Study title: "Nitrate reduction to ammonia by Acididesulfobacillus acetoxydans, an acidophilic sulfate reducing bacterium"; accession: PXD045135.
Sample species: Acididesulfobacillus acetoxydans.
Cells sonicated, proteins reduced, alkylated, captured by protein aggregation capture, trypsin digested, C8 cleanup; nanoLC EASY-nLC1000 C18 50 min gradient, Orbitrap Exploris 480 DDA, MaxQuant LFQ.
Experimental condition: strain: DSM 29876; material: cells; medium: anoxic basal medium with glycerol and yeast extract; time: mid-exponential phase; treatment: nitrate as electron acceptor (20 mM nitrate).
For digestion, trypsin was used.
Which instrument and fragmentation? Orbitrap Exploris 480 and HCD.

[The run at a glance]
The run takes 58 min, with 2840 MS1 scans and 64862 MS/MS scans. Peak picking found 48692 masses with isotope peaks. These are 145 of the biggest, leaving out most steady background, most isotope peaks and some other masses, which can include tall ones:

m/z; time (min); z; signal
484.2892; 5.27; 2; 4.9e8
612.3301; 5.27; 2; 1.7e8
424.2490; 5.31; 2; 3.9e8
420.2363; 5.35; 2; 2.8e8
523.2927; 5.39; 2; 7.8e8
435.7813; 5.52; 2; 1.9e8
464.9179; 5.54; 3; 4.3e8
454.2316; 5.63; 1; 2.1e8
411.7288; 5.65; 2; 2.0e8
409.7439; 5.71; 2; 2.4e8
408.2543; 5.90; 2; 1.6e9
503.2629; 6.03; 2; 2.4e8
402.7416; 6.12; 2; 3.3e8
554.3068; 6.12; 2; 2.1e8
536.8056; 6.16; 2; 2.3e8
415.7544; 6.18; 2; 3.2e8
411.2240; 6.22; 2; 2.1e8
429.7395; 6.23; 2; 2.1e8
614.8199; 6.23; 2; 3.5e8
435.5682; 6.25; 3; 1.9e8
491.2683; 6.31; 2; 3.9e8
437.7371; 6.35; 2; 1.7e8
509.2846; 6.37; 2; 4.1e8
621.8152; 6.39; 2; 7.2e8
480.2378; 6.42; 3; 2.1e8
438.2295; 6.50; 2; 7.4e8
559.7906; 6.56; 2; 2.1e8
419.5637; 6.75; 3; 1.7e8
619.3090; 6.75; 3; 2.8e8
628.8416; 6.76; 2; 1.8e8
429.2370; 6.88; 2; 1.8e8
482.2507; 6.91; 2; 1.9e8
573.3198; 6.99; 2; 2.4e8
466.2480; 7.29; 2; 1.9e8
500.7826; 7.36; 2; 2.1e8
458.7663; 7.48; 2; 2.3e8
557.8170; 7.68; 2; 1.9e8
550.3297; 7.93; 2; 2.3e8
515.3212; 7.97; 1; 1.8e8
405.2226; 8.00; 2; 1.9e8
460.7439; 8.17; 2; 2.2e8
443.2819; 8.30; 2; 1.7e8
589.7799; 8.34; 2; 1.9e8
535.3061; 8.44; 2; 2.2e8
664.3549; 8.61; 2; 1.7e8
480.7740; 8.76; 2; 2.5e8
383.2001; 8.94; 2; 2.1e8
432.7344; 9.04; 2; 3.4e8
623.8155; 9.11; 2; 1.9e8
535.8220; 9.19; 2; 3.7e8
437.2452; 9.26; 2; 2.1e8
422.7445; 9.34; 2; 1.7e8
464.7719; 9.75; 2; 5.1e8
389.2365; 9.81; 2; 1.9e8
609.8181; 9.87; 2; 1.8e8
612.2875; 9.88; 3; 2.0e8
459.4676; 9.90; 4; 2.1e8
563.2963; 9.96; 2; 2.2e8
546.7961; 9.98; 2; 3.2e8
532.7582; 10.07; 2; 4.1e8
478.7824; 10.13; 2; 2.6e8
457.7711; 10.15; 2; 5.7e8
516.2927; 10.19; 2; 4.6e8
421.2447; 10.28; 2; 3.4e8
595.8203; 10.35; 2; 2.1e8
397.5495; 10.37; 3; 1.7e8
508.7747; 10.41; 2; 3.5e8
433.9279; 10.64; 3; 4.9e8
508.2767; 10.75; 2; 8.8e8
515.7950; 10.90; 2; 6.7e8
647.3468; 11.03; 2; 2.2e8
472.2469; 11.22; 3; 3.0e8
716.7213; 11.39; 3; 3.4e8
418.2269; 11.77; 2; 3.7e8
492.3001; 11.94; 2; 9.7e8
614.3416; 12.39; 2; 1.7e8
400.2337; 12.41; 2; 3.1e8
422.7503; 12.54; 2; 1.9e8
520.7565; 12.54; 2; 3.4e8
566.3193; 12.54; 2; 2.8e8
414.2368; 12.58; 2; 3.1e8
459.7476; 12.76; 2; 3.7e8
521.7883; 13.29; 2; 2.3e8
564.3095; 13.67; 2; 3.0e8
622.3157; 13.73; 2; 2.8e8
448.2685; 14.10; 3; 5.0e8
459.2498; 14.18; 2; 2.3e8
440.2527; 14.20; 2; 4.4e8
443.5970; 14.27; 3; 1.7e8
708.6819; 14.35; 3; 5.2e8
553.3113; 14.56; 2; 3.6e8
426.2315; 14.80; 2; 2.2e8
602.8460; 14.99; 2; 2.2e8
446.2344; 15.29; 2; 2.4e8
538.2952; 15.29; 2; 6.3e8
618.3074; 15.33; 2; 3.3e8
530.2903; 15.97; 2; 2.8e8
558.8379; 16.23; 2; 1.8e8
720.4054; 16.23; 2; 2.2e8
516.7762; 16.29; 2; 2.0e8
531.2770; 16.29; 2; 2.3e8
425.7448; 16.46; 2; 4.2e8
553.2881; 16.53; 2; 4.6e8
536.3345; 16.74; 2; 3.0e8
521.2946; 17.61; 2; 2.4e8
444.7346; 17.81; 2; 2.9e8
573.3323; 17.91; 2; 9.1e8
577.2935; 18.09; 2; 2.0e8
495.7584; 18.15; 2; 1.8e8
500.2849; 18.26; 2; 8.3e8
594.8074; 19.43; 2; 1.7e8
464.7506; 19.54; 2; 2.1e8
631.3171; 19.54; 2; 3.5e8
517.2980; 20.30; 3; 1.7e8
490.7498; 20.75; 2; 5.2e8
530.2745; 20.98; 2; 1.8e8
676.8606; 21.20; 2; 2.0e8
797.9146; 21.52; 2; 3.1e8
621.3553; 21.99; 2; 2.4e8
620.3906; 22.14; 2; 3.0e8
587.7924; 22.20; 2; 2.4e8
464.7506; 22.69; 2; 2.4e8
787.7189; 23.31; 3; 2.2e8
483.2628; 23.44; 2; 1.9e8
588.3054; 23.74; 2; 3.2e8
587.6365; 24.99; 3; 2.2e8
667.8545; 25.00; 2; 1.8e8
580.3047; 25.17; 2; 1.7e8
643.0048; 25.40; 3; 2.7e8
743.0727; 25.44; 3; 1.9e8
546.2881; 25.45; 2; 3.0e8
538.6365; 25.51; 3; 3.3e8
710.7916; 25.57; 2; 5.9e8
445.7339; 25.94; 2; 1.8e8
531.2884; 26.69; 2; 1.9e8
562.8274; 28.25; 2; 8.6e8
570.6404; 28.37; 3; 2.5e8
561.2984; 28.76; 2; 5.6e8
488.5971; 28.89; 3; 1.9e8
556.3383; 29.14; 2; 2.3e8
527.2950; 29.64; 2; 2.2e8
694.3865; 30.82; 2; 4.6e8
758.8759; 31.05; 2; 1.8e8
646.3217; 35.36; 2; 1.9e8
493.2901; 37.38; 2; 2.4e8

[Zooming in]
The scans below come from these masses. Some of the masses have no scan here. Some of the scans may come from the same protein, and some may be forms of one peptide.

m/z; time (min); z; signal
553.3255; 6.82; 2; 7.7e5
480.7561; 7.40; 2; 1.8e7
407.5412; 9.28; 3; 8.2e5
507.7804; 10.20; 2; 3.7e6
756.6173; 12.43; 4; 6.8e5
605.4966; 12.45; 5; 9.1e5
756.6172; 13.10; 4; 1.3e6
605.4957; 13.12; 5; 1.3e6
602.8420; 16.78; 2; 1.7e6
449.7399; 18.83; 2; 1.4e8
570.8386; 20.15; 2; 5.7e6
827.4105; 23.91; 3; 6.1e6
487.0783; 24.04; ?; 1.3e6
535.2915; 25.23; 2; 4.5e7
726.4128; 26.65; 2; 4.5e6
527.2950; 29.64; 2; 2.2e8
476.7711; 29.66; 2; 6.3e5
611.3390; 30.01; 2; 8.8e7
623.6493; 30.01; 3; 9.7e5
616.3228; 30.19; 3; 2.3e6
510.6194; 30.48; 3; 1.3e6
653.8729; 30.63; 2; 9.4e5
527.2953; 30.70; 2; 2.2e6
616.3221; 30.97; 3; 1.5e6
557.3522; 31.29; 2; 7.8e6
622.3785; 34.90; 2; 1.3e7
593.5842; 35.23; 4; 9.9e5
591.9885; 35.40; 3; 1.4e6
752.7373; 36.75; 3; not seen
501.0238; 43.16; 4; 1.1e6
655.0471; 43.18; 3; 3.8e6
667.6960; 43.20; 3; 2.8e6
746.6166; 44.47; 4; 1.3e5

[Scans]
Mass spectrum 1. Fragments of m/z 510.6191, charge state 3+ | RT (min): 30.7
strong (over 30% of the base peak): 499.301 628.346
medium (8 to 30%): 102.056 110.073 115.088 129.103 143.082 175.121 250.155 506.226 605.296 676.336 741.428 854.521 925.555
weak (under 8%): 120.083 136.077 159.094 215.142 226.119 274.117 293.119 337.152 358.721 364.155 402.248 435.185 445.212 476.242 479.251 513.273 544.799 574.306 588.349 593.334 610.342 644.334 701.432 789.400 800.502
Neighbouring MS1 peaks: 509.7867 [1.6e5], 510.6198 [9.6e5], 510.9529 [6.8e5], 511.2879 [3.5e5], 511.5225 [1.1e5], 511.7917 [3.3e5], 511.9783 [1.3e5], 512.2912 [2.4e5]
Proposed peptide: AAEYAVALLEPQVR
Posterior probability: 0.99
Other possibilities: nothing close
From: Phosphotransferase system lactose/cellobiose-specific IIB subunit (DEACI_3468, A0A8S0Y0C6)
Interpreted peaks: Imm-E (102.056), a2 (115.088), Imm-Y (136.077), b2 (143.082), y1 (175.121), internal PQ (226.119), y4++ (250.155), internal AEY (364.155), y3 (402.248), b4 (435.185), y4 (499.301), b5 (506.226), b6 (605.296), y5-H2O (610.342), y5 (628.346), b7 (676.336), y6 (741.428), y7 (854.521), y8 (925.555)

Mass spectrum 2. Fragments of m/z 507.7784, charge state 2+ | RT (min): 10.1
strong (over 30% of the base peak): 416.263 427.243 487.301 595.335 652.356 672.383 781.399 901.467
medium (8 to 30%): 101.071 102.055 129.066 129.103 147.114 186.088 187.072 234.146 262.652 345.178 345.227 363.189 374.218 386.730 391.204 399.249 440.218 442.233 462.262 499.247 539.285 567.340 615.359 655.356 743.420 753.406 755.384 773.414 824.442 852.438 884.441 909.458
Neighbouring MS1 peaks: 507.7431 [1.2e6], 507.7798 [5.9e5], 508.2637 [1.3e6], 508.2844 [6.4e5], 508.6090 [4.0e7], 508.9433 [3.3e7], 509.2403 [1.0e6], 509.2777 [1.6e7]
Proposed peptide: LQQ[-17.0265]SLVESK
Posterior probability: 0.65
Other possibilities: LQ[-17.0265]QSLVESK 0.05
Too few site-determining ions to place the modification firmly.
From: CobQ/CobB/MinD/ParA nucleotide binding domain protein (DEACI_0223, A0A8S0X144), if the peptide is right
Interpreted peaks (top candidate): Imm-Q (101.071), Imm-E (102.055), y1-H2O (129.103), y1 (147.114), y2 (234.146), y3-H2O (345.178), y3 (363.189), b4 (440.218), y8-H2O++ (442.233), y4 (462.262), y7 (773.414), y8-NH3 (884.441), y8 (901.467)

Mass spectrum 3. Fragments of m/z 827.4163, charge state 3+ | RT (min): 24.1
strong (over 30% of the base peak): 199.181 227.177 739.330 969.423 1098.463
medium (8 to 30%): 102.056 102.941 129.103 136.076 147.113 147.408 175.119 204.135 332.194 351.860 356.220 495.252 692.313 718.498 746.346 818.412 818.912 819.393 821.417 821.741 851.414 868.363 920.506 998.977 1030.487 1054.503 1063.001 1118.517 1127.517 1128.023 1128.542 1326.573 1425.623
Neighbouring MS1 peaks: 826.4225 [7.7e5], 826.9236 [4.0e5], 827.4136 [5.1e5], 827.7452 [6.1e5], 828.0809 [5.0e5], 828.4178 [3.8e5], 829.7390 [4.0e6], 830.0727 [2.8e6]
Proposed peptide: LLEQGTDGKLVDIETEDEYQGK
Posterior probability: 0.99
Other possibilities: nothing close
From: YvlB/LiaX N-terminal domain-containing protein (DEACI_0703, A0A8S0WLK9)
Interpreted peaks: Imm-E (102.056), y1-H2O (129.103), Imm-Y (136.076), y1 (147.113), a2 (199.181), y2 (204.135), b2 (227.177), y3 (332.194), b3 (356.220), y4 (495.252), y6 (739.330), precursor-H2O+++ (821.417), precursor-NH3+++ (821.741), y7 (868.363), y8 (969.423), y18++ (998.977), y19-NH3++ (1054.503), y19++ (1063.001), y9 (1098.463), y20-H2O++ (1118.517), y20++ (1127.517), y20++ M+1 (1128.023), y11 (1326.573), y12 (1425.623)

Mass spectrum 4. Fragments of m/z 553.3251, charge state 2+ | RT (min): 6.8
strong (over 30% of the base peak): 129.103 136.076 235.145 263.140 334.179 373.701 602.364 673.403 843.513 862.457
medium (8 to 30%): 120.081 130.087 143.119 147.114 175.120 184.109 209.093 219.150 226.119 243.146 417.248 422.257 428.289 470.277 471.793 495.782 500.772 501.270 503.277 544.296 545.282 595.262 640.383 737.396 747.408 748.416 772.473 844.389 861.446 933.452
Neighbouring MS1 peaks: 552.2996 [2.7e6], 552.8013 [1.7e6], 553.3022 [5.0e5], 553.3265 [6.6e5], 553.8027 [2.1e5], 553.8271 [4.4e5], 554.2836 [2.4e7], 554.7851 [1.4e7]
Proposed peptide: YVAVAGKGGVGK
Posterior probability: 0.99
Other possibilities: nothing close
From: CobQ/CobB/MinD/ParA nucleotide binding domain protein (DEACI_0223, A0A8S0X144)
Interpreted peaks: y1-H2O (129.103), y1-NH3 (130.087), Imm-Y (136.076), y1 (147.114), a2 (235.145), internal GKG (243.146), b2 (263.140), b3 (334.179), y5 (417.248), y10++ (422.257), y11++ (471.793), y7 (602.364), y8 (673.403), y9 (772.473), y10 (843.513)

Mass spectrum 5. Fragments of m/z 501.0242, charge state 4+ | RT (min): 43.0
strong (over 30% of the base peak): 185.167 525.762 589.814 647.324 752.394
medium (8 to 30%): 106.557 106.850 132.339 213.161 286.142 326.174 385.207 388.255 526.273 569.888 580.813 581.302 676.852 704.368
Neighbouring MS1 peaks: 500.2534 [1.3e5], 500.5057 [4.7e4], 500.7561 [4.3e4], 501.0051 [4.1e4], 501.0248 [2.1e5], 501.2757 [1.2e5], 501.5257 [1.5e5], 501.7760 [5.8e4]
Proposed peptide: VIGDIPLDPLVVTQDLAGK + a calcium ion in place of two protons (+37.947 Da) (site open)
Posterior probability: 0.40
Other possibilities: nothing close
From: CobQ/CobB/MinD/ParA nucleotide binding domain protein (DEACI_0223, A0A8S0X144), if the peptide is right
Interpreted peaks: a2 (185.167), b2 (213.161), internal IGD (286.142), internal DIP (326.174), b4 (385.207), y4 (388.255), y11-H2O++ (580.813), y11-NH3++ (581.302), y11++ (589.814), y12++ (647.324), y14++ (752.394)

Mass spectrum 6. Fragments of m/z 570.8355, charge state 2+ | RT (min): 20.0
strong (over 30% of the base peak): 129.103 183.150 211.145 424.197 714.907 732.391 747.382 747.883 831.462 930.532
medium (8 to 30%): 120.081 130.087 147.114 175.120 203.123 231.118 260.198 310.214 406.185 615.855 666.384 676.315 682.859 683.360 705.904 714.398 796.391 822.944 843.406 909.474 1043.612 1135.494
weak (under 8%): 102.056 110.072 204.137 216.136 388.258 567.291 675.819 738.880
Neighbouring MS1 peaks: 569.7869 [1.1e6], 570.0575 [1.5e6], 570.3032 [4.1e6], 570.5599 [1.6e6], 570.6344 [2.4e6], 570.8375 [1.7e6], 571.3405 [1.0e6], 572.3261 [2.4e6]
Proposed peptide: PLVVTQDLAGK
Posterior probability: 0.99
Other possibilities: nothing close
From: CobQ/CobB/MinD/ParA nucleotide binding domain protein (DEACI_0223, A0A8S0X144)
Interpreted peaks: y1-H2O (129.103), y1-NH3 (130.087), y1 (147.114), a2 (183.150), y2 (204.137), b2 (211.145), b3 (310.214), y4 (388.258), y7 (732.391), y8 (831.462), y9 (930.532), y10 (1043.612)

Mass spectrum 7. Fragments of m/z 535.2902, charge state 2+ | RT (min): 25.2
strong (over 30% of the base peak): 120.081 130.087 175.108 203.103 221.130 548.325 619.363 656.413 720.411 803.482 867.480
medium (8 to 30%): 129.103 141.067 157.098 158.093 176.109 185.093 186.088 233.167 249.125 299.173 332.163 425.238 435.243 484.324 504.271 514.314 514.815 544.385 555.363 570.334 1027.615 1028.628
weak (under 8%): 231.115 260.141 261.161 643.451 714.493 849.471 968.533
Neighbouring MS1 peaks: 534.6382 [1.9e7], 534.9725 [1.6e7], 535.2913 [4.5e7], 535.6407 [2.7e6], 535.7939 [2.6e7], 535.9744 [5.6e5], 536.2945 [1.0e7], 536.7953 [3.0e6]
Proposed peptide: TTFTALM[+15.9949]LR
Posterior probability: 0.99
Other possibilities: nothing close
From: CobQ/CobB/MinD/ParA nucleotide binding domain protein (DEACI_0223, A0A8S0X144)
Interpreted peaks: Imm-F (120.081), y1-NH3 (158.093), a2 (175.108), b2-H2O (185.093), b2 (203.103), internal TF-CO (221.130), internal TF-H2O (231.115), internal TF (249.125), b3-H2O (332.163), y7-H2O++ (425.238), y3 (435.243), y4-CH4SO (484.324), y4 (548.325), y5-CH4SO (555.363), y5 (619.363), y6-CH4SO (656.413), y6 (720.411), y7-CH4SO (803.482), y7-H2O (849.471), y7 (867.480), y8 (968.533)
Probable second peptide in the scan: NALFEPSEAVGIVKK, 3+, precursor 534.64. Ions: b2 (186.088), b3 (299.173), y5 (544.385), y6 (643.451), y7 (714.493), y10 (1027.615)

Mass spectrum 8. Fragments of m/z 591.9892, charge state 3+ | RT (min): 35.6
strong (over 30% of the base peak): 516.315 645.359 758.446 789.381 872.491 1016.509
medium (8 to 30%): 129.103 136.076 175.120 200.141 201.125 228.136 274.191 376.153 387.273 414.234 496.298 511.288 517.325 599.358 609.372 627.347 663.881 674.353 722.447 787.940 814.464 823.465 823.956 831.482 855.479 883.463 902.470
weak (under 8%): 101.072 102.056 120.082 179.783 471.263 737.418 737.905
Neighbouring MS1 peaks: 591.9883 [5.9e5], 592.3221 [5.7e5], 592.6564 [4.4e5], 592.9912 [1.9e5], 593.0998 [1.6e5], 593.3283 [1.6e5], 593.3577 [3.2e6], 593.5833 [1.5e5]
Proposed peptide: KGLDPYDINIEELVR
Posterior probability: 0.99
Other possibilities: nothing close
From: YvlB/LiaX N-terminal domain-containing protein (DEACI_0703, A0A8S0WLK9)
Interpreted peaks: Imm-E (102.056), Imm-Y (136.076), y1 (175.120), internal IN-CO (200.141), internal IN (228.136), y2 (274.191), internal DPY (376.153), y3 (387.273), b4 (414.234), b5 (511.288), y4 (516.315), y5-H2O (627.347), y5 (645.359), b6 (674.353), y6 (758.446), b7 (789.381), y7 (872.491), b8 (902.470), b9 (1016.509)

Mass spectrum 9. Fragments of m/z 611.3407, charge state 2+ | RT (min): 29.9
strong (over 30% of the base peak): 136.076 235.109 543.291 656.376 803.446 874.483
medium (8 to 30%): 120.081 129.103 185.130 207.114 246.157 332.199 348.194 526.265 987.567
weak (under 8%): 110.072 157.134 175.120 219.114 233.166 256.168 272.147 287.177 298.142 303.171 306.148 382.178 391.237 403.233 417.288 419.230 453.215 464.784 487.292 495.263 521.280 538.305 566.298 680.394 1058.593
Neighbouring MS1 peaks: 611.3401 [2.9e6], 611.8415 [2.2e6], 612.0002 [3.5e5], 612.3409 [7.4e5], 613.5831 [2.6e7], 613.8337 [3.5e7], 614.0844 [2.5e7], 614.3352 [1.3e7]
Proposed peptide: YALAFIPAEAR
Posterior probability: 0.99
Other possibilities: nothing close
From: YvlB/LiaX N-terminal domain-containing protein (DEACI_0703, A0A8S0WLK9)
Interpreted peaks: Imm-F (120.081), Imm-Y (136.076), internal AL-CO (157.134), y1 (175.120), internal AL (185.130), a2 (207.114), internal AF (219.114), b2 (235.109), y2 (246.157), internal ALA (256.168), y5++ (272.147), internal PAE (298.142), internal LAF (332.199), b3 (348.194), a4 (391.237), internal ALAF (403.233), b4 (419.230), y5-NH3 (526.265), a5 (538.305), y5 (543.291), b5 (566.298), y6 (656.376), y7 (803.446), y8 (874.483), y9 (987.567)

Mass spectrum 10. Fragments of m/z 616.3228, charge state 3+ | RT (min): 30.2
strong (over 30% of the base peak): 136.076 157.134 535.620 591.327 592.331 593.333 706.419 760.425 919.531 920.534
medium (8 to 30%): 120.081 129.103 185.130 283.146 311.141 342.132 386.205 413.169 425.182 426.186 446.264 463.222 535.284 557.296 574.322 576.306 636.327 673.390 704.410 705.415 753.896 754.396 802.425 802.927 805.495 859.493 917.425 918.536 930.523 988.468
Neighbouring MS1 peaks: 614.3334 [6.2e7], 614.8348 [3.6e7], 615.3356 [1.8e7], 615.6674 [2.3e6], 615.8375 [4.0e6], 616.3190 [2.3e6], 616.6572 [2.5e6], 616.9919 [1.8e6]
Proposed peptide: ALYDLPDEAVSVQAVEK
Posterior probability: 0.99
Other possibilities: nothing close
From: CobQ/CobB/MinD/ParA nucleotide binding domain protein (DEACI_0223, A0A8S0X144)
Interpreted peaks: y1-H2O (129.103), Imm-Y (136.076), a2 (157.134), b2 (185.130), internal PDE (342.132), internal SVQA (386.205), internal PDEA (413.169), y4 (446.264), b4 (463.222), y5-NH3 (557.296), y5 (574.322), b5 (576.306), y12++ (636.327), y6 (673.390), y7 (760.425), y8 (859.493), b8 (917.425), y9 (930.523), b9 (988.468)

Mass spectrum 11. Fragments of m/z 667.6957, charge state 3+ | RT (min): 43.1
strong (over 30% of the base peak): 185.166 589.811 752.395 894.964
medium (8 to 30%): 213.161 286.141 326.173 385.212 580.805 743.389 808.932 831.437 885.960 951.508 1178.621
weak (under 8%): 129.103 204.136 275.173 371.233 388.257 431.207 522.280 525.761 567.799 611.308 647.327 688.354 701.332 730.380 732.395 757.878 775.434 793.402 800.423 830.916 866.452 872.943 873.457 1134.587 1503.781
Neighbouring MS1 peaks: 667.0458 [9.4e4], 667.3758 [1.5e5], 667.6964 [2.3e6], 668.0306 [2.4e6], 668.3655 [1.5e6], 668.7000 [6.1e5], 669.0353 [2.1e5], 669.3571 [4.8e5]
Proposed peptide: no confident match

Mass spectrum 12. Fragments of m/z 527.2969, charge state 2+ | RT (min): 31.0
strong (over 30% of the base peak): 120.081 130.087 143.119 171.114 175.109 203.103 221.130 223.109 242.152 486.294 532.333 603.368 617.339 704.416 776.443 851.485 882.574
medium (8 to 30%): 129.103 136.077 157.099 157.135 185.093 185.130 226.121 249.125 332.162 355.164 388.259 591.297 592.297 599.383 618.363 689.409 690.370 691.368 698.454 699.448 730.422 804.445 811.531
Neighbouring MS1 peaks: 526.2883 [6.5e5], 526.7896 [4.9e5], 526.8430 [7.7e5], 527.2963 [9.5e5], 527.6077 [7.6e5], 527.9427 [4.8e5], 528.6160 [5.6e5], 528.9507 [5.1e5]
Compared with scan 7, this peptide measures about 15.99 Da lighter. Recurring here: scan 7's b2. Moved by the same mass: that scan's y4 to 532.333, y5 to 603.368, y6 to 704.416, y7 to 851.485.
Proposed peptide: TTFTALMLR
Posterior probability: 0.99
Other possibilities: nothing close
From: CobQ/CobB/MinD/ParA nucleotide binding domain protein (DEACI_0223, A0A8S0X144)
Interpreted peaks: Imm-F (120.081), a2 (175.109), b2-H2O (185.093), b2 (203.103), b3-H2O (332.162), y4 (532.333), y5 (603.368), y6 (704.416), y7 (851.485)
Probable second peptide in the scan: AVALVLPELK, 2+, precursor 526.84. Ions: b2 (171.114), b3 (242.152), y4 (486.294), y5 (599.383), y7 (811.531), y8 (882.574)

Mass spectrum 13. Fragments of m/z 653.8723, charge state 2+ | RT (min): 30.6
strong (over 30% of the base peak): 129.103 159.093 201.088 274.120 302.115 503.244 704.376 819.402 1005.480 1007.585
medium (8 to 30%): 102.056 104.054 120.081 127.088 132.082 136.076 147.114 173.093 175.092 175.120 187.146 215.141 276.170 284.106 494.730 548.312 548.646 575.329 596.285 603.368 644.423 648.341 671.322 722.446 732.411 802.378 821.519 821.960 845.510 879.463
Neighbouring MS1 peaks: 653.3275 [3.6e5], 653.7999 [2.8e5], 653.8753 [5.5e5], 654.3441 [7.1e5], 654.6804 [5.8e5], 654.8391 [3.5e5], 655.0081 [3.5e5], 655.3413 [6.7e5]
Proposed peptide: AEVGEVYLVVTK
Posterior probability: 0.90
Other possibilities: nothing close
From: CobQ/CobB/MinD/ParA nucleotide binding domain protein (DEACI_0223, A0A8S0X144)
Interpreted peaks: Imm-E (102.056), y1-H2O (129.103), Imm-Y (136.076), y1 (147.114), a2 (173.093), b2 (201.088), y6 (722.446), y7 (821.519), y9 (1007.585)

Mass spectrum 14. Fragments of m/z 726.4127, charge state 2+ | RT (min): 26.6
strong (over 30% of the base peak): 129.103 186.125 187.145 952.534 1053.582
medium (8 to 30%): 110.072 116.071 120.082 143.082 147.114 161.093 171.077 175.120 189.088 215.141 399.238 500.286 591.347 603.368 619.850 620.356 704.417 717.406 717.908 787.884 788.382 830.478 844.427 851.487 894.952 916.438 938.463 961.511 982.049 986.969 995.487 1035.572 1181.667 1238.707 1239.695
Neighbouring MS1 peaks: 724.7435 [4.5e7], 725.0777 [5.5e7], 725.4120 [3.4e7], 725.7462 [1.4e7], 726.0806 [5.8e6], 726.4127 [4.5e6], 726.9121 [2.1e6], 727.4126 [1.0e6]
Compared with scan 12, this peptide measures about 398.23 Da heavier. The peaks in common include that scan's y5, y6 and y7.
Proposed peptide: GGVGKTTFTALMLR
Posterior probability: 0.99
Other possibilities: nothing close
From: CobQ/CobB/MinD/ParA nucleotide binding domain protein (DEACI_0223, A0A8S0X144)
Interpreted peaks: Imm-F (120.082), y1 (175.120), a3 (186.125), b5 (399.238), b6 (500.286), y10++ (591.347), y5 (603.368), y11++ (619.850), y11++ M+1 (620.356), y6 (704.417), precursor-H2O++ (717.406), precursor-H2O++ M+1 (717.908), y7 (851.487), y8 (952.534), y9-H2O (1035.572), y9 (1053.582), y10 (1181.667), y11 (1238.707)

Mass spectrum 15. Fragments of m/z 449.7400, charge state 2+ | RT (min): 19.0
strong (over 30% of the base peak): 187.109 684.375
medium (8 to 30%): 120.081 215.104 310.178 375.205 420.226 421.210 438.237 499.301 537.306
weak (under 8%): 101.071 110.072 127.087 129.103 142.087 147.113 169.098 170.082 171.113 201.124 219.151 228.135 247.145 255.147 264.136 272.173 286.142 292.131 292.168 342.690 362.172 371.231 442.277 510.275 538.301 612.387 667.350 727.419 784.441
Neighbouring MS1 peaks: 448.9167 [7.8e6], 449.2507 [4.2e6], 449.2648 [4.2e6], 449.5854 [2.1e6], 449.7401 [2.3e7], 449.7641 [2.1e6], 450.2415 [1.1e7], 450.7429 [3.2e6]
Proposed peptide: DVFVQYK
Posterior probability: 0.99
Other possibilities: nothing close
From: CobQ/CobB/MinD/ParA nucleotide binding domain protein (DEACI_0223, A0A8S0X144)
Interpreted peaks: Imm-Q (101.071), Imm-F (120.081), y1-H2O (129.103), y1 (147.113), a2 (187.109), b2 (215.104), internal VF-CO (219.151), internal VQ (228.135), internal VF (247.145), internal QY-CO (264.136), internal QY (292.131), y2-H2O (292.168), y2 (310.178), y5++ (342.690), b3 (362.172), internal FVQ (375.205), y3-H2O (420.226), y3-NH3 (421.210), y3 (438.237), y4 (537.306), y5-NH3 (667.350), y5 (684.375)

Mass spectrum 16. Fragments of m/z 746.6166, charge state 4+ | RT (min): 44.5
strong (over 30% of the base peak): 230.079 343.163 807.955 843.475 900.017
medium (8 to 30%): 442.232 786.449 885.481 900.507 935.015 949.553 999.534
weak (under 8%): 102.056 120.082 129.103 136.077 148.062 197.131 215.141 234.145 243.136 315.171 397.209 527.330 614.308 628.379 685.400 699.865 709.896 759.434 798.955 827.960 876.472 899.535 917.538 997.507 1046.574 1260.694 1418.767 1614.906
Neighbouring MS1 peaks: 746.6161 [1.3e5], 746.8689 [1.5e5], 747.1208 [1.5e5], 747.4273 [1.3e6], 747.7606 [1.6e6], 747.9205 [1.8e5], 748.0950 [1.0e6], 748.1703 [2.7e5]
Proposed peptide: KYLEDLGENYDFVAVDTEAGLEHISR
Posterior probability: 0.60
Other possibilities: nothing close
From: CobQ/CobB/MinD/ParA nucleotide binding domain protein (DEACI_0223, A0A8S0X144), if the peptide is right
Interpreted peaks: Imm-E (102.056), Imm-F (120.082), Imm-Y (136.077), y11++ (614.308)
Probable second peptide in the scan: DNLVIAPVGTTLEEAKELLSK, 3+, precursor 747.42. Ions: b2 (230.079), y2 (234.145), b3 (343.163), b4 (442.232), y9 (1046.574), y13 (1418.767)

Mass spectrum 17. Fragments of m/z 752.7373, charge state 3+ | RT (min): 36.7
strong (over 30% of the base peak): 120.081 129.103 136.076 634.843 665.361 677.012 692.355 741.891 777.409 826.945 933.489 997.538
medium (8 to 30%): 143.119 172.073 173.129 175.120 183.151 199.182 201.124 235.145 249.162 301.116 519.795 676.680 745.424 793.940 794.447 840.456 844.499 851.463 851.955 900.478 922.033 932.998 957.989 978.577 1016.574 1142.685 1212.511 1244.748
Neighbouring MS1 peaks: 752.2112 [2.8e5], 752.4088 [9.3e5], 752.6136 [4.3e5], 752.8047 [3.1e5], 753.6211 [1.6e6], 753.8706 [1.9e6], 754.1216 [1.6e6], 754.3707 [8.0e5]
Proposed peptide: none found

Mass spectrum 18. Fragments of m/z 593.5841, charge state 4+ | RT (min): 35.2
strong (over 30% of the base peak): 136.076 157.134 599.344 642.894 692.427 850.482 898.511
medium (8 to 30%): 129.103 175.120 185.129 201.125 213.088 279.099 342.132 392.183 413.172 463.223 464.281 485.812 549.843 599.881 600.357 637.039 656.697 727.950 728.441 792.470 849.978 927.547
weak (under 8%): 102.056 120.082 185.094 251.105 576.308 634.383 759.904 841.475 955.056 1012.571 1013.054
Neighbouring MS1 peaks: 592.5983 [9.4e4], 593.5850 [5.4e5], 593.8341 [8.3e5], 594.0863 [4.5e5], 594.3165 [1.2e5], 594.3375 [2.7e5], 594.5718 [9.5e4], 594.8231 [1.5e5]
Against scan 10, the neutral mass is about 524.36 Da heavier. Recurring here: that scan's b2, b4 and b5. Shifted by that mass, divided by the ion's charge: that scan's y12++ to 898.511 (y16++ here).
Proposed peptide: ALYDLPDEAVSVQAVEKIVRR
Posterior probability: 0.99
Other possibilities: nothing close
From: CobQ/CobB/MinD/ParA nucleotide binding domain protein (DEACI_0223, A0A8S0X144)
Interpreted peaks: Imm-E (102.056), Imm-Y (136.076), a2 (157.134), y1 (175.120), internal PD-CO (185.094), b2 (185.129), internal PD (213.088), internal YD-CO (251.105), internal YD (279.099), internal PDE (342.132), internal LYD (392.183), internal PDEA (413.172), b4 (463.223), y8++ (485.812), y9++ (549.843), b5 (576.308), y16+++ (599.344), y11-NH3++ (634.383), y17+++ (637.039), y11++ (642.894), y12++ (692.427), y13++ (727.950), y14++ (792.470), y15-NH3++ (841.475), y15++ (849.978), y15++ M+1 (850.482), y16++ (898.511), y17++ (955.056), y18++ (1012.571)

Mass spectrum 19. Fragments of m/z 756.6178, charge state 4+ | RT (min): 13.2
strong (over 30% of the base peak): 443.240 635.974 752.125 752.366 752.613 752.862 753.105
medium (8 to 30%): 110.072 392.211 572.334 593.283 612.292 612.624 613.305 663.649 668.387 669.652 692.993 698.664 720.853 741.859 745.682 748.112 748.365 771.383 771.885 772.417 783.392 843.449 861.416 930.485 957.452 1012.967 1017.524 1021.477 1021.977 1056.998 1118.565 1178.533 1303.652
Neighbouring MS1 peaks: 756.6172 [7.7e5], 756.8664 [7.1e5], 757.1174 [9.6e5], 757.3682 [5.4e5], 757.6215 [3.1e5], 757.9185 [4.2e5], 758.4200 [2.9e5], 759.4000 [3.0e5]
Proposed peptide: RAGSAPKDQAQDQETHGGATSSAAEHFLR
Posterior probability: 0.99
Other possibilities: nothing close
From: YvlB/LiaX N-terminal domain-containing protein (DEACI_0703, A0A8S0WLK9)
Interpreted peaks: Imm-H (110.072), b8++ (392.211), b5 (443.240), y4 (572.334), b17+++ (593.283), b18+++ (612.292), b18+++ M+1 (612.624), b12++ (613.305), b19+++ (635.974), b7 (668.387), b20+++ (669.652), b21+++ (698.664), y14++ (720.853), b14++ (741.859), precursor-H2O++++ (752.125), precursor-NH3++++ (752.366), precursor-NH3++++ M+1 (752.613), precursor-NH3++++ M+2 (752.862), y15++ (771.383), y15++ M+1 (771.885), y6 (772.417), y7 (843.449), y8 (930.485), y18++ (957.452), y19-NH3++ (1012.967), y9 (1017.524), y19++ (1021.477), y19++ M+1 (1021.977), y20++ (1056.998), y10 (1118.565), y22++ (1178.533), y13 (1303.652)

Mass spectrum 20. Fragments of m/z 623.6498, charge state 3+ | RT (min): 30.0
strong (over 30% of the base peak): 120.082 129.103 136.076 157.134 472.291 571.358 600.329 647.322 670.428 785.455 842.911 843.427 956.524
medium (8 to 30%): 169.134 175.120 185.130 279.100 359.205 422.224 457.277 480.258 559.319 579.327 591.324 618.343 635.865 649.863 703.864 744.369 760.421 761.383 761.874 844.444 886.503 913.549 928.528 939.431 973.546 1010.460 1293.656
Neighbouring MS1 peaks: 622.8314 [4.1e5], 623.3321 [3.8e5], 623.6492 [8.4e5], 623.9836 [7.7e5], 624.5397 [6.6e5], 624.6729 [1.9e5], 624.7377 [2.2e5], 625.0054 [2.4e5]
Proposed peptide: ALYDLPDEAVSVQAVEK with a sodium ion in place of a proton (+21.982 Da) (unlocalised)
Posterior probability: 0.40
Other possibilities: nothing close
From: CobQ/CobB/MinD/ParA nucleotide binding domain protein (DEACI_0223, A0A8S0X144), if the peptide is right
Interpreted peaks: y1-H2O (129.103), Imm-Y (136.076), a2 (157.134), b2 (185.130), y12++ (647.322), y13++ (703.864), y7 (760.421), y14++ (761.383), y15++ (842.911), b8 (939.431), b9 (1010.460), y12 (1293.656)

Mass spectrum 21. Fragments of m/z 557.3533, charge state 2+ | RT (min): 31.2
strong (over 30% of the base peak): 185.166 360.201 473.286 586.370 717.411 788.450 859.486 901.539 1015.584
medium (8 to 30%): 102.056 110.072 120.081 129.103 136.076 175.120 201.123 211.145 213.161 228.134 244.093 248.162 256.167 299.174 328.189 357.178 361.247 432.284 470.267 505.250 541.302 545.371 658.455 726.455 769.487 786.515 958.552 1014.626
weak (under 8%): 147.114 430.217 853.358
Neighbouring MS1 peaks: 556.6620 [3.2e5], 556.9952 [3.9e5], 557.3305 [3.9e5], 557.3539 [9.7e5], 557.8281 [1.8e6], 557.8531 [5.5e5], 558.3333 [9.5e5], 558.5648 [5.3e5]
Proposed peptide: VLDQILALTK
Posterior probability: 0.99
Other possibilities: nothing close
From: Phosphotransferase system lactose/cellobiose-specific IIB subunit (DEACI_3468, A0A8S0Y0C6)
Interpreted peaks: y1-H2O (129.103), y1 (147.114), a2 (185.166), b2 (213.161), y2 (248.162), b3 (328.189), internal LDQ (357.178), y3 (361.247), y4 (432.284), internal LDQI (470.267), y5 (545.371), y6 (658.455), y7-NH3 (769.487), y7 (786.515), y8 (901.539), y9 (1014.626)
Probable second peptide in the scan: VGVAAMLLGAGR, 2+, precursor 557.83. Ions: y1 (175.120), b3 (256.167), y4 (360.201), y5 (473.286), y6 (586.370), y7 (717.411), y8 (788.450), y9 (859.486), y10 (958.552), y11 (1015.584)

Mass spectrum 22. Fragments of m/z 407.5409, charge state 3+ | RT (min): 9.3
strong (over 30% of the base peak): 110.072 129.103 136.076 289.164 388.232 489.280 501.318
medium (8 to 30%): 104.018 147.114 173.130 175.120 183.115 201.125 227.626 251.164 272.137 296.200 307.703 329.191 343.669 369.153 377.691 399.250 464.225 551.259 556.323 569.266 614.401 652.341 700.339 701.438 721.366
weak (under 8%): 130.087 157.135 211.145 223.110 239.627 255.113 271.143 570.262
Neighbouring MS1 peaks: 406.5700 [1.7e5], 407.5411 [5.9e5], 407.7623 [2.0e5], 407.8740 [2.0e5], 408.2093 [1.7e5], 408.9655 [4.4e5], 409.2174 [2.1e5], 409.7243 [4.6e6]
Proposed peptide: SGHSISYTVNR
Posterior probability: 0.99
Other possibilities: nothing close
From: Formate dehydrogenase subunit alpha (DEACI_2867, A0A8S0WPV3)
Interpreted peaks: Imm-H (110.072), Imm-Y (136.076), internal SI-CO (173.130), y1 (175.120), internal SI-H2O (183.115), internal SI (201.125), y2-NH3 (272.137), y2 (289.164), b4 (369.153), y3 (388.232), b5-H2O (464.225), y4 (489.280), b6-H2O (551.259), b6 (569.266), y5 (652.341), y6-H2O (721.366)

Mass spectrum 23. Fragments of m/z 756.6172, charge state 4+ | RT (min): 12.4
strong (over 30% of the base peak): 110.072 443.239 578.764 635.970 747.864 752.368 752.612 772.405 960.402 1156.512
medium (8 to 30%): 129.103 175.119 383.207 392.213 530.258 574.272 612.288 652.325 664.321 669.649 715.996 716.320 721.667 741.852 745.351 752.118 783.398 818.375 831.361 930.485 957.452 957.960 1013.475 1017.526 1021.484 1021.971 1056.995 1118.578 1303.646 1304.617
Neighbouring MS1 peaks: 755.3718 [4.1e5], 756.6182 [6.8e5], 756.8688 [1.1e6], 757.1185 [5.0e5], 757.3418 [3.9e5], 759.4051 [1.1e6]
Same precursor as scan 19. The peaks in common include scan 19's y6, y8, y9, y10, y13, y18++, y19++ and y20++.
Proposed peptide: RAGSAPKDQAQDQETHGGATSSAAEHFLR
Posterior probability: 0.90
Other possibilities: nothing close
From: YvlB/LiaX N-terminal domain-containing protein (DEACI_0703, A0A8S0WLK9)
Interpreted peaks: Imm-H (110.072), y1 (175.119), b8-H2O++ (383.207), b8++ (392.213), b5 (443.239), b16+++ (574.272), b18+++ (612.288), b19+++ (635.970), y13++ (652.325), b20+++ (669.649), b14++ (741.852), precursor-H2O++++ (752.118), precursor-NH3++++ (752.368), precursor-NH3++++ M+1 (752.612), y6 (772.405), y8 (930.485), y18++ (957.452), y18++ M+1 (957.960), y9 (1017.526), y19++ (1021.484), y20++ (1056.995), y10 (1118.578), y13 (1303.646)
Probable second peptide in the scan: GVSNPVEDGEPEER, 2+, precursor 757.35. Ions: y4 (530.258), y6 (716.320), y8 (960.402), y10 (1156.512)

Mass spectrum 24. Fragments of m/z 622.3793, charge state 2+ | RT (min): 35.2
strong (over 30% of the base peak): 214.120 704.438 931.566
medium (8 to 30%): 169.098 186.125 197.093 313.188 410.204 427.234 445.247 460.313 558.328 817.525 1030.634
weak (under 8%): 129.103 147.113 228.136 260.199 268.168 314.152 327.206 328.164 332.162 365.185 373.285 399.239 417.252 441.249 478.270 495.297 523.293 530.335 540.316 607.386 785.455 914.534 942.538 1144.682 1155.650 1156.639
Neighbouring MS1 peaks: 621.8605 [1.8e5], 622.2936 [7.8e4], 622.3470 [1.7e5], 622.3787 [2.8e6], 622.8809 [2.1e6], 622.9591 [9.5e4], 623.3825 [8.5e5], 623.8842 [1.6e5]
Proposed peptide: VNVNIPFSLIK
Posterior probability: 0.99
Other possibilities: nothing close
From: YvlB/LiaX N-terminal domain-containing protein (DEACI_0703, A0A8S0WLK9)
Interpreted peaks: y1-H2O (129.103), y1 (147.113), a2 (186.125), b2-NH3 (197.093), b2 (214.120), internal NI (228.136), y2 (260.199), b3 (313.188), internal PFS-H2O (314.152), internal VNI (327.206), internal NVN (328.164), internal PFS (332.162), y3 (373.285), a4 (399.239), b4-NH3 (410.204), b4 (427.234), internal NVNI (441.249), internal IPFS (445.247), y4 (460.313), b5-NH3 (523.293), b5 (540.316), internal PFSLI (558.328), y5 (607.386), y6 (704.438), y7 (817.525), y8-NH3 (914.534), y8 (931.566), y9 (1030.634), y10 (1144.682)

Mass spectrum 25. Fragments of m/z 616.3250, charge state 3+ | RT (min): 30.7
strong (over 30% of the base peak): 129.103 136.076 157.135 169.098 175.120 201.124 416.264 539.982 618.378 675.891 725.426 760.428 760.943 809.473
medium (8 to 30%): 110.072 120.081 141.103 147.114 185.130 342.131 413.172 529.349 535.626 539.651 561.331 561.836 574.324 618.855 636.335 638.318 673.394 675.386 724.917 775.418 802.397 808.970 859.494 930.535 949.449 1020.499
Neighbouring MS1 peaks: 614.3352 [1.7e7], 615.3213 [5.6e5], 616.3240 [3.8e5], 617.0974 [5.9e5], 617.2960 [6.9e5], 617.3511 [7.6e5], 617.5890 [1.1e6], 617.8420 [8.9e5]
Same precursor as scan 10. The peaks in common include scan 10's b2, y5, y6, y7, y8, y9 and y12++.
Proposed peptide: ALYDLPDEAVSVQAVEK
Posterior probability: 0.99
Other possibilities: nothing close
From: CobQ/CobB/MinD/ParA nucleotide binding domain protein (DEACI_0223, A0A8S0X144)
Interpreted peaks: y1-H2O (129.103), Imm-Y (136.076), y1 (147.114), a2 (157.135), b2 (185.130), internal PDE (342.131), internal PDEA (413.172), y5 (574.324), y12++ (636.335), y6 (673.394), y7 (760.428), y8 (859.494), y9 (930.535)

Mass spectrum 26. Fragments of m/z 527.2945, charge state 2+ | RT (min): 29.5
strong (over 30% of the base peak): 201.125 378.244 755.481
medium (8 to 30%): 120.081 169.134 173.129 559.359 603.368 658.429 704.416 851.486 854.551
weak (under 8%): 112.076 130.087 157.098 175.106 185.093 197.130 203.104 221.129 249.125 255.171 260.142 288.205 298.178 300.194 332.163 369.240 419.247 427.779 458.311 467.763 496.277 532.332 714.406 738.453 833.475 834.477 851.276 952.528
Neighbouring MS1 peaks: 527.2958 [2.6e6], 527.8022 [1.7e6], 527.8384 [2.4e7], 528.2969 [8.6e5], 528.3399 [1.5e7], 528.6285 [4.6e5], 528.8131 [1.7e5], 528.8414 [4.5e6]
The same precursor as scan 12. The peaks in common include scan 12's b2, y4, y5, y6 and y7.
Proposed peptide: TTFTALMLR
Posterior probability: 0.99
Other possibilities: nothing close
From: CobQ/CobB/MinD/ParA nucleotide binding domain protein (DEACI_0223, A0A8S0X144)
Interpreted peaks: Imm-F (120.081), a2 (175.106), b2-H2O (185.093), b2 (203.104), y2 (288.205), b3-H2O (332.163), y3 (419.247), y8-H2O++ (467.763), y4 (532.332), y5 (603.368), y6 (704.416), y7-H2O (833.475), y7 (851.486), y8 (952.528)
Probable second peptide in the scan: SLVPVTGLLR, 2+, precursor 527.84. Ions: b2 (201.125), b3 (300.194), y4 (458.311), y5 (559.359), y6 (658.429), y7 (755.481), y8 (854.551)

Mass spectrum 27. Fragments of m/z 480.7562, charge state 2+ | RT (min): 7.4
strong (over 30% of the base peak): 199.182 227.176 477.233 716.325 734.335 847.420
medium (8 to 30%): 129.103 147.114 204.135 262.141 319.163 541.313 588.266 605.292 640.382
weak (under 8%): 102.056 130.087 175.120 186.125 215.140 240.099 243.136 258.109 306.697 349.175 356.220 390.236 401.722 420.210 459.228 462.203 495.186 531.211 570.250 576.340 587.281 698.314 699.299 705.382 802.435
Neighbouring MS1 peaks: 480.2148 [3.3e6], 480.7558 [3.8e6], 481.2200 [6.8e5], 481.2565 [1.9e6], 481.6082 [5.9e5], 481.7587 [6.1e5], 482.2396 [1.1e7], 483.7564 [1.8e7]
Against scan 3, the neutral mass is about 1519.73 Da lighter. Recurring here: that scan's b2, b3, y1 and y2.
Proposed peptide: LLEQGTDGK
Posterior probability: 0.99
Other possibilities: nothing close
From: YvlB/LiaX N-terminal domain-containing protein (DEACI_0703, A0A8S0WLK9)
Interpreted peaks: Imm-E (102.056), y1-H2O (129.103), y1-NH3 (130.087), y1 (147.114), y2-H2O (186.125), a2 (199.182), y2 (204.135), internal LE-CO (215.140), b2 (227.176), internal EQ-H2O (240.099), internal LE (243.136), internal EQ (258.109), y3 (319.163), b3 (356.220), y4 (420.210), y5 (477.233), y6-H2O (587.281), y6-NH3 (588.266), y6 (605.292), y7-H2O (716.325), y7 (734.335), y8 (847.420)
Probable second peptide in the scan: IVRGDVPESVKDK, 3+, precursor 481.27. Ions: y2 (262.141), y3 (390.236), b5 (541.313), y5 (576.340), b6 (640.382), y6 (705.382), y7 (802.435)

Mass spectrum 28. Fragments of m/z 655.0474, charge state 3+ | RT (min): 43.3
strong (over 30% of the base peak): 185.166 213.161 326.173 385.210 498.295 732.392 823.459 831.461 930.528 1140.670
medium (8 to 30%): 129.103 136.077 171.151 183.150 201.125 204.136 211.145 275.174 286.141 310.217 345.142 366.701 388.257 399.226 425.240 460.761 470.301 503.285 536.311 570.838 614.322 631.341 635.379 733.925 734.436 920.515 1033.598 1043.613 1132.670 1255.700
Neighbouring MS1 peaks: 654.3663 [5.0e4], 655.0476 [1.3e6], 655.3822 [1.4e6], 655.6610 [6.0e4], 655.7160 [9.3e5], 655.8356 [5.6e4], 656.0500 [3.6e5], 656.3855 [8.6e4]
Relative to scan 6, this peptide measures about 822.46 Da heavier. Recurring here: that scan's y2, y4, y7, y8, y9 and y10. Moved by the same mass: that scan's b2 to 1033.598 (b10 here), b3 to 1132.670 (b11 here).
Proposed peptide: VIGDIPLDPLVVTQDLAGK
Posterior probability: 0.99
Other possibilities: nothing close
From: CobQ/CobB/MinD/ParA nucleotide binding domain protein (DEACI_0223, A0A8S0X144)
Interpreted peaks: y1-H2O (129.103), internal IP-CO (183.150), a2 (185.166), internal VT (201.125), y2 (204.136), internal IP (211.145), b2 (213.161), y3 (275.174), internal IGD (286.141), internal PLV (310.217), internal DIP (326.173), internal TQD (345.142), y7++ (366.701), b4 (385.210), y4 (388.257), internal IGDI (399.226), internal DPLV (425.240), a5 (470.301), b5 (498.295), y5 (503.285), internal PLDPL (536.311), y11++ (570.838), y6-NH3 (614.322), y6 (631.341), internal PLDPLV (635.379), y7 (732.392), b8 (823.459), y8 (831.461), b9 (920.515), y9 (930.528), b10 (1033.598), y10 (1043.613), b11 (1132.670), y11 (1140.670), y12 (1255.700)

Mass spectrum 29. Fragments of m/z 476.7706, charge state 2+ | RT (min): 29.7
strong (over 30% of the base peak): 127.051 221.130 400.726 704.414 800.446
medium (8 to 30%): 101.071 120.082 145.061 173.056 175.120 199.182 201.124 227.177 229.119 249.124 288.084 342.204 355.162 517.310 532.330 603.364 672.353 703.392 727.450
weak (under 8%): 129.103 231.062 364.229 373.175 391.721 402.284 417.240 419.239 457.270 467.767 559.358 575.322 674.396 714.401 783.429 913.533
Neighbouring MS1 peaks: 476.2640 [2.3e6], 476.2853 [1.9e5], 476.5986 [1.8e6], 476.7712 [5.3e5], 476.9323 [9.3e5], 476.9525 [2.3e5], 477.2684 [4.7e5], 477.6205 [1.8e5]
Compared with scan 26, this peptide measures about 101.05 Da lighter. The two peak together, so the shorter may have broken off the longer in the ion source. The peaks in common include scan 26's y4, y5 and y6.
Proposed peptide: TFTALMLR
Posterior probability: 0.99
Other possibilities: nothing close
From: CobQ/CobB/MinD/ParA nucleotide binding domain protein (DEACI_0223, A0A8S0X144)
Interpreted peaks: Imm-F (120.082), y1 (175.120), a2 (221.130), b2 (249.124), y7-H2O++ (417.240), precursor-H2O++ (467.767), y4 (532.330), y5 (603.364), y6 (704.414)

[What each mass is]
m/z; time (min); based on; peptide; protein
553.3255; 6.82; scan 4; YVAVAGKGGVGK; CobQ/CobB/MinD/ParA nucleotide binding domain protein (A0A8S0X144)
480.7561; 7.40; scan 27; LLEQGTDGK; YvlB/LiaX N-terminal domain-containing protein (A0A8S0WLK9)
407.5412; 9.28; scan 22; SGHSISYTVNR; Formate dehydrogenase subunit alpha (A0A8S0WPV3)
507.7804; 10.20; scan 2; LQQ[-17.0265]SLVESK (uncertain); CobQ/CobB/MinD/ParA nucleotide binding domain protein (A0A8S0X144), if the peptide is right
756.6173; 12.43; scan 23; RAGSAPKDQAQDQETHGGATSSAAEHFLR; YvlB/LiaX N-terminal domain-containing protein (A0A8S0WLK9)
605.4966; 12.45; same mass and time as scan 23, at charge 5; RAGSAPKDQAQDQETHGGATSSAAEHFLR; YvlB/LiaX N-terminal domain-containing protein (A0A8S0WLK9)
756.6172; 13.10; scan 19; RAGSAPKDQAQDQETHGGATSSAAEHFLR; YvlB/LiaX N-terminal domain-containing protein (A0A8S0WLK9)
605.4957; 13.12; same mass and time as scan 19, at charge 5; RAGSAPKDQAQDQETHGGATSSAAEHFLR; YvlB/LiaX N-terminal domain-containing protein (A0A8S0WLK9)
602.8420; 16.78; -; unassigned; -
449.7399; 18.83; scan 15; DVFVQYK; CobQ/CobB/MinD/ParA nucleotide binding domain protein (A0A8S0X144)
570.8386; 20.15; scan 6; PLVVTQDLAGK; CobQ/CobB/MinD/ParA nucleotide binding domain protein (A0A8S0X144)
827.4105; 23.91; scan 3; LLEQGTDGKLVDIETEDEYQGK; YvlB/LiaX N-terminal domain-containing protein (A0A8S0WLK9)
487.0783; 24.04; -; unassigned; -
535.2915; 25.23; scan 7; TTFTALM[+15.9949]LR; CobQ/CobB/MinD/ParA nucleotide binding domain protein (A0A8S0X144)
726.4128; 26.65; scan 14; GGVGKTTFTALMLR; CobQ/CobB/MinD/ParA nucleotide binding domain protein (A0A8S0X144)
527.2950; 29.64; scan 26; TTFTALMLR; CobQ/CobB/MinD/ParA nucleotide binding domain protein (A0A8S0X144)
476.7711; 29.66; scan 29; TFTALMLR; CobQ/CobB/MinD/ParA nucleotide binding domain protein (A0A8S0X144)
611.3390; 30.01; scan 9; YALAFIPAEAR; YvlB/LiaX N-terminal domain-containing protein (A0A8S0WLK9)
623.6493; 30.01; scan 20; ALYDLPDEAVSVQAVEK, carrying a sodium ion in place of a proton (+21.982 Da) at an undetermined site (only a guess); CobQ/CobB/MinD/ParA nucleotide binding domain protein (A0A8S0X144), if the peptide is right
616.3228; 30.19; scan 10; ALYDLPDEAVSVQAVEK; CobQ/CobB/MinD/ParA nucleotide binding domain protein (A0A8S0X144)
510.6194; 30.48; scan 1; AAEYAVALLEPQVR; Phosphotransferase system lactose/cellobiose-specific IIB subunit (A0A8S0Y0C6)
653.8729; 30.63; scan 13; AEVGEVYLVVTK; CobQ/CobB/MinD/ParA nucleotide binding domain protein (A0A8S0X144)
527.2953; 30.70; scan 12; TTFTALMLR; CobQ/CobB/MinD/ParA nucleotide binding domain protein (A0A8S0X144)
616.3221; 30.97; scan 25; ALYDLPDEAVSVQAVEK; CobQ/CobB/MinD/ParA nucleotide binding domain protein (A0A8S0X144)
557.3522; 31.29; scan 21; VLDQILALTK; Phosphotransferase system lactose/cellobiose-specific IIB subunit (A0A8S0Y0C6)
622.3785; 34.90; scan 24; VNVNIPFSLIK; YvlB/LiaX N-terminal domain-containing protein (A0A8S0WLK9)
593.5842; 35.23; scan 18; ALYDLPDEAVSVQAVEKIVRR; CobQ/CobB/MinD/ParA nucleotide binding domain protein (A0A8S0X144)
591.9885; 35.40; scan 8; KGLDPYDINIEELVR; YvlB/LiaX N-terminal domain-containing protein (A0A8S0WLK9)
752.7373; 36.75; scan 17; unassigned; -
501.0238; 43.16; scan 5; VIGDIPLDPLVVTQDLAGK with a calcium ion in place of two protons (+37.947 Da) (unlocalised) (only a guess); CobQ/CobB/MinD/ParA nucleotide binding domain protein (A0A8S0X144), if the peptide is right
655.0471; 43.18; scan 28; VIGDIPLDPLVVTQDLAGK; CobQ/CobB/MinD/ParA nucleotide binding domain protein (A0A8S0X144)
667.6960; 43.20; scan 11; unassigned; -
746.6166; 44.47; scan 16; KYLEDLGENYDFVAVDTEAGLEHISR (uncertain); CobQ/CobB/MinD/ParA nucleotide binding domain protein (A0A8S0X144), if the peptide is right

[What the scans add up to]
- Scans 1 and 21: 2 peptides of Phosphotransferase system lactose/cellobiose-specific IIB subunit (DEACI_3468, A0A8S0Y0C6). These scans cover residues 45-58 and 91-100 of its 104 residues.
- Scans 3, 8, 9, 19, 23, 24 and 27: 6 peptides of YvlB/LiaX N-terminal domain-containing protein (DEACI_0703, A0A8S0WLK9). These scans cover residues 45-73, 84-94, 102-112 and 118-154 of its 162 residues.
- Scans 4, 6, 7, 10, 12, 13, 14, 15, 18, 25, 26, 28 and 29: 10 peptides of CobQ/CobB/MinD/ParA nucleotide binding domain protein (DEACI_0223, A0A8S0X144). These scans cover residues 4-24, 78-84, 178-189 and 209-248 of its 253 residues. Scans 2, 5, 16 and 20 may belong here too.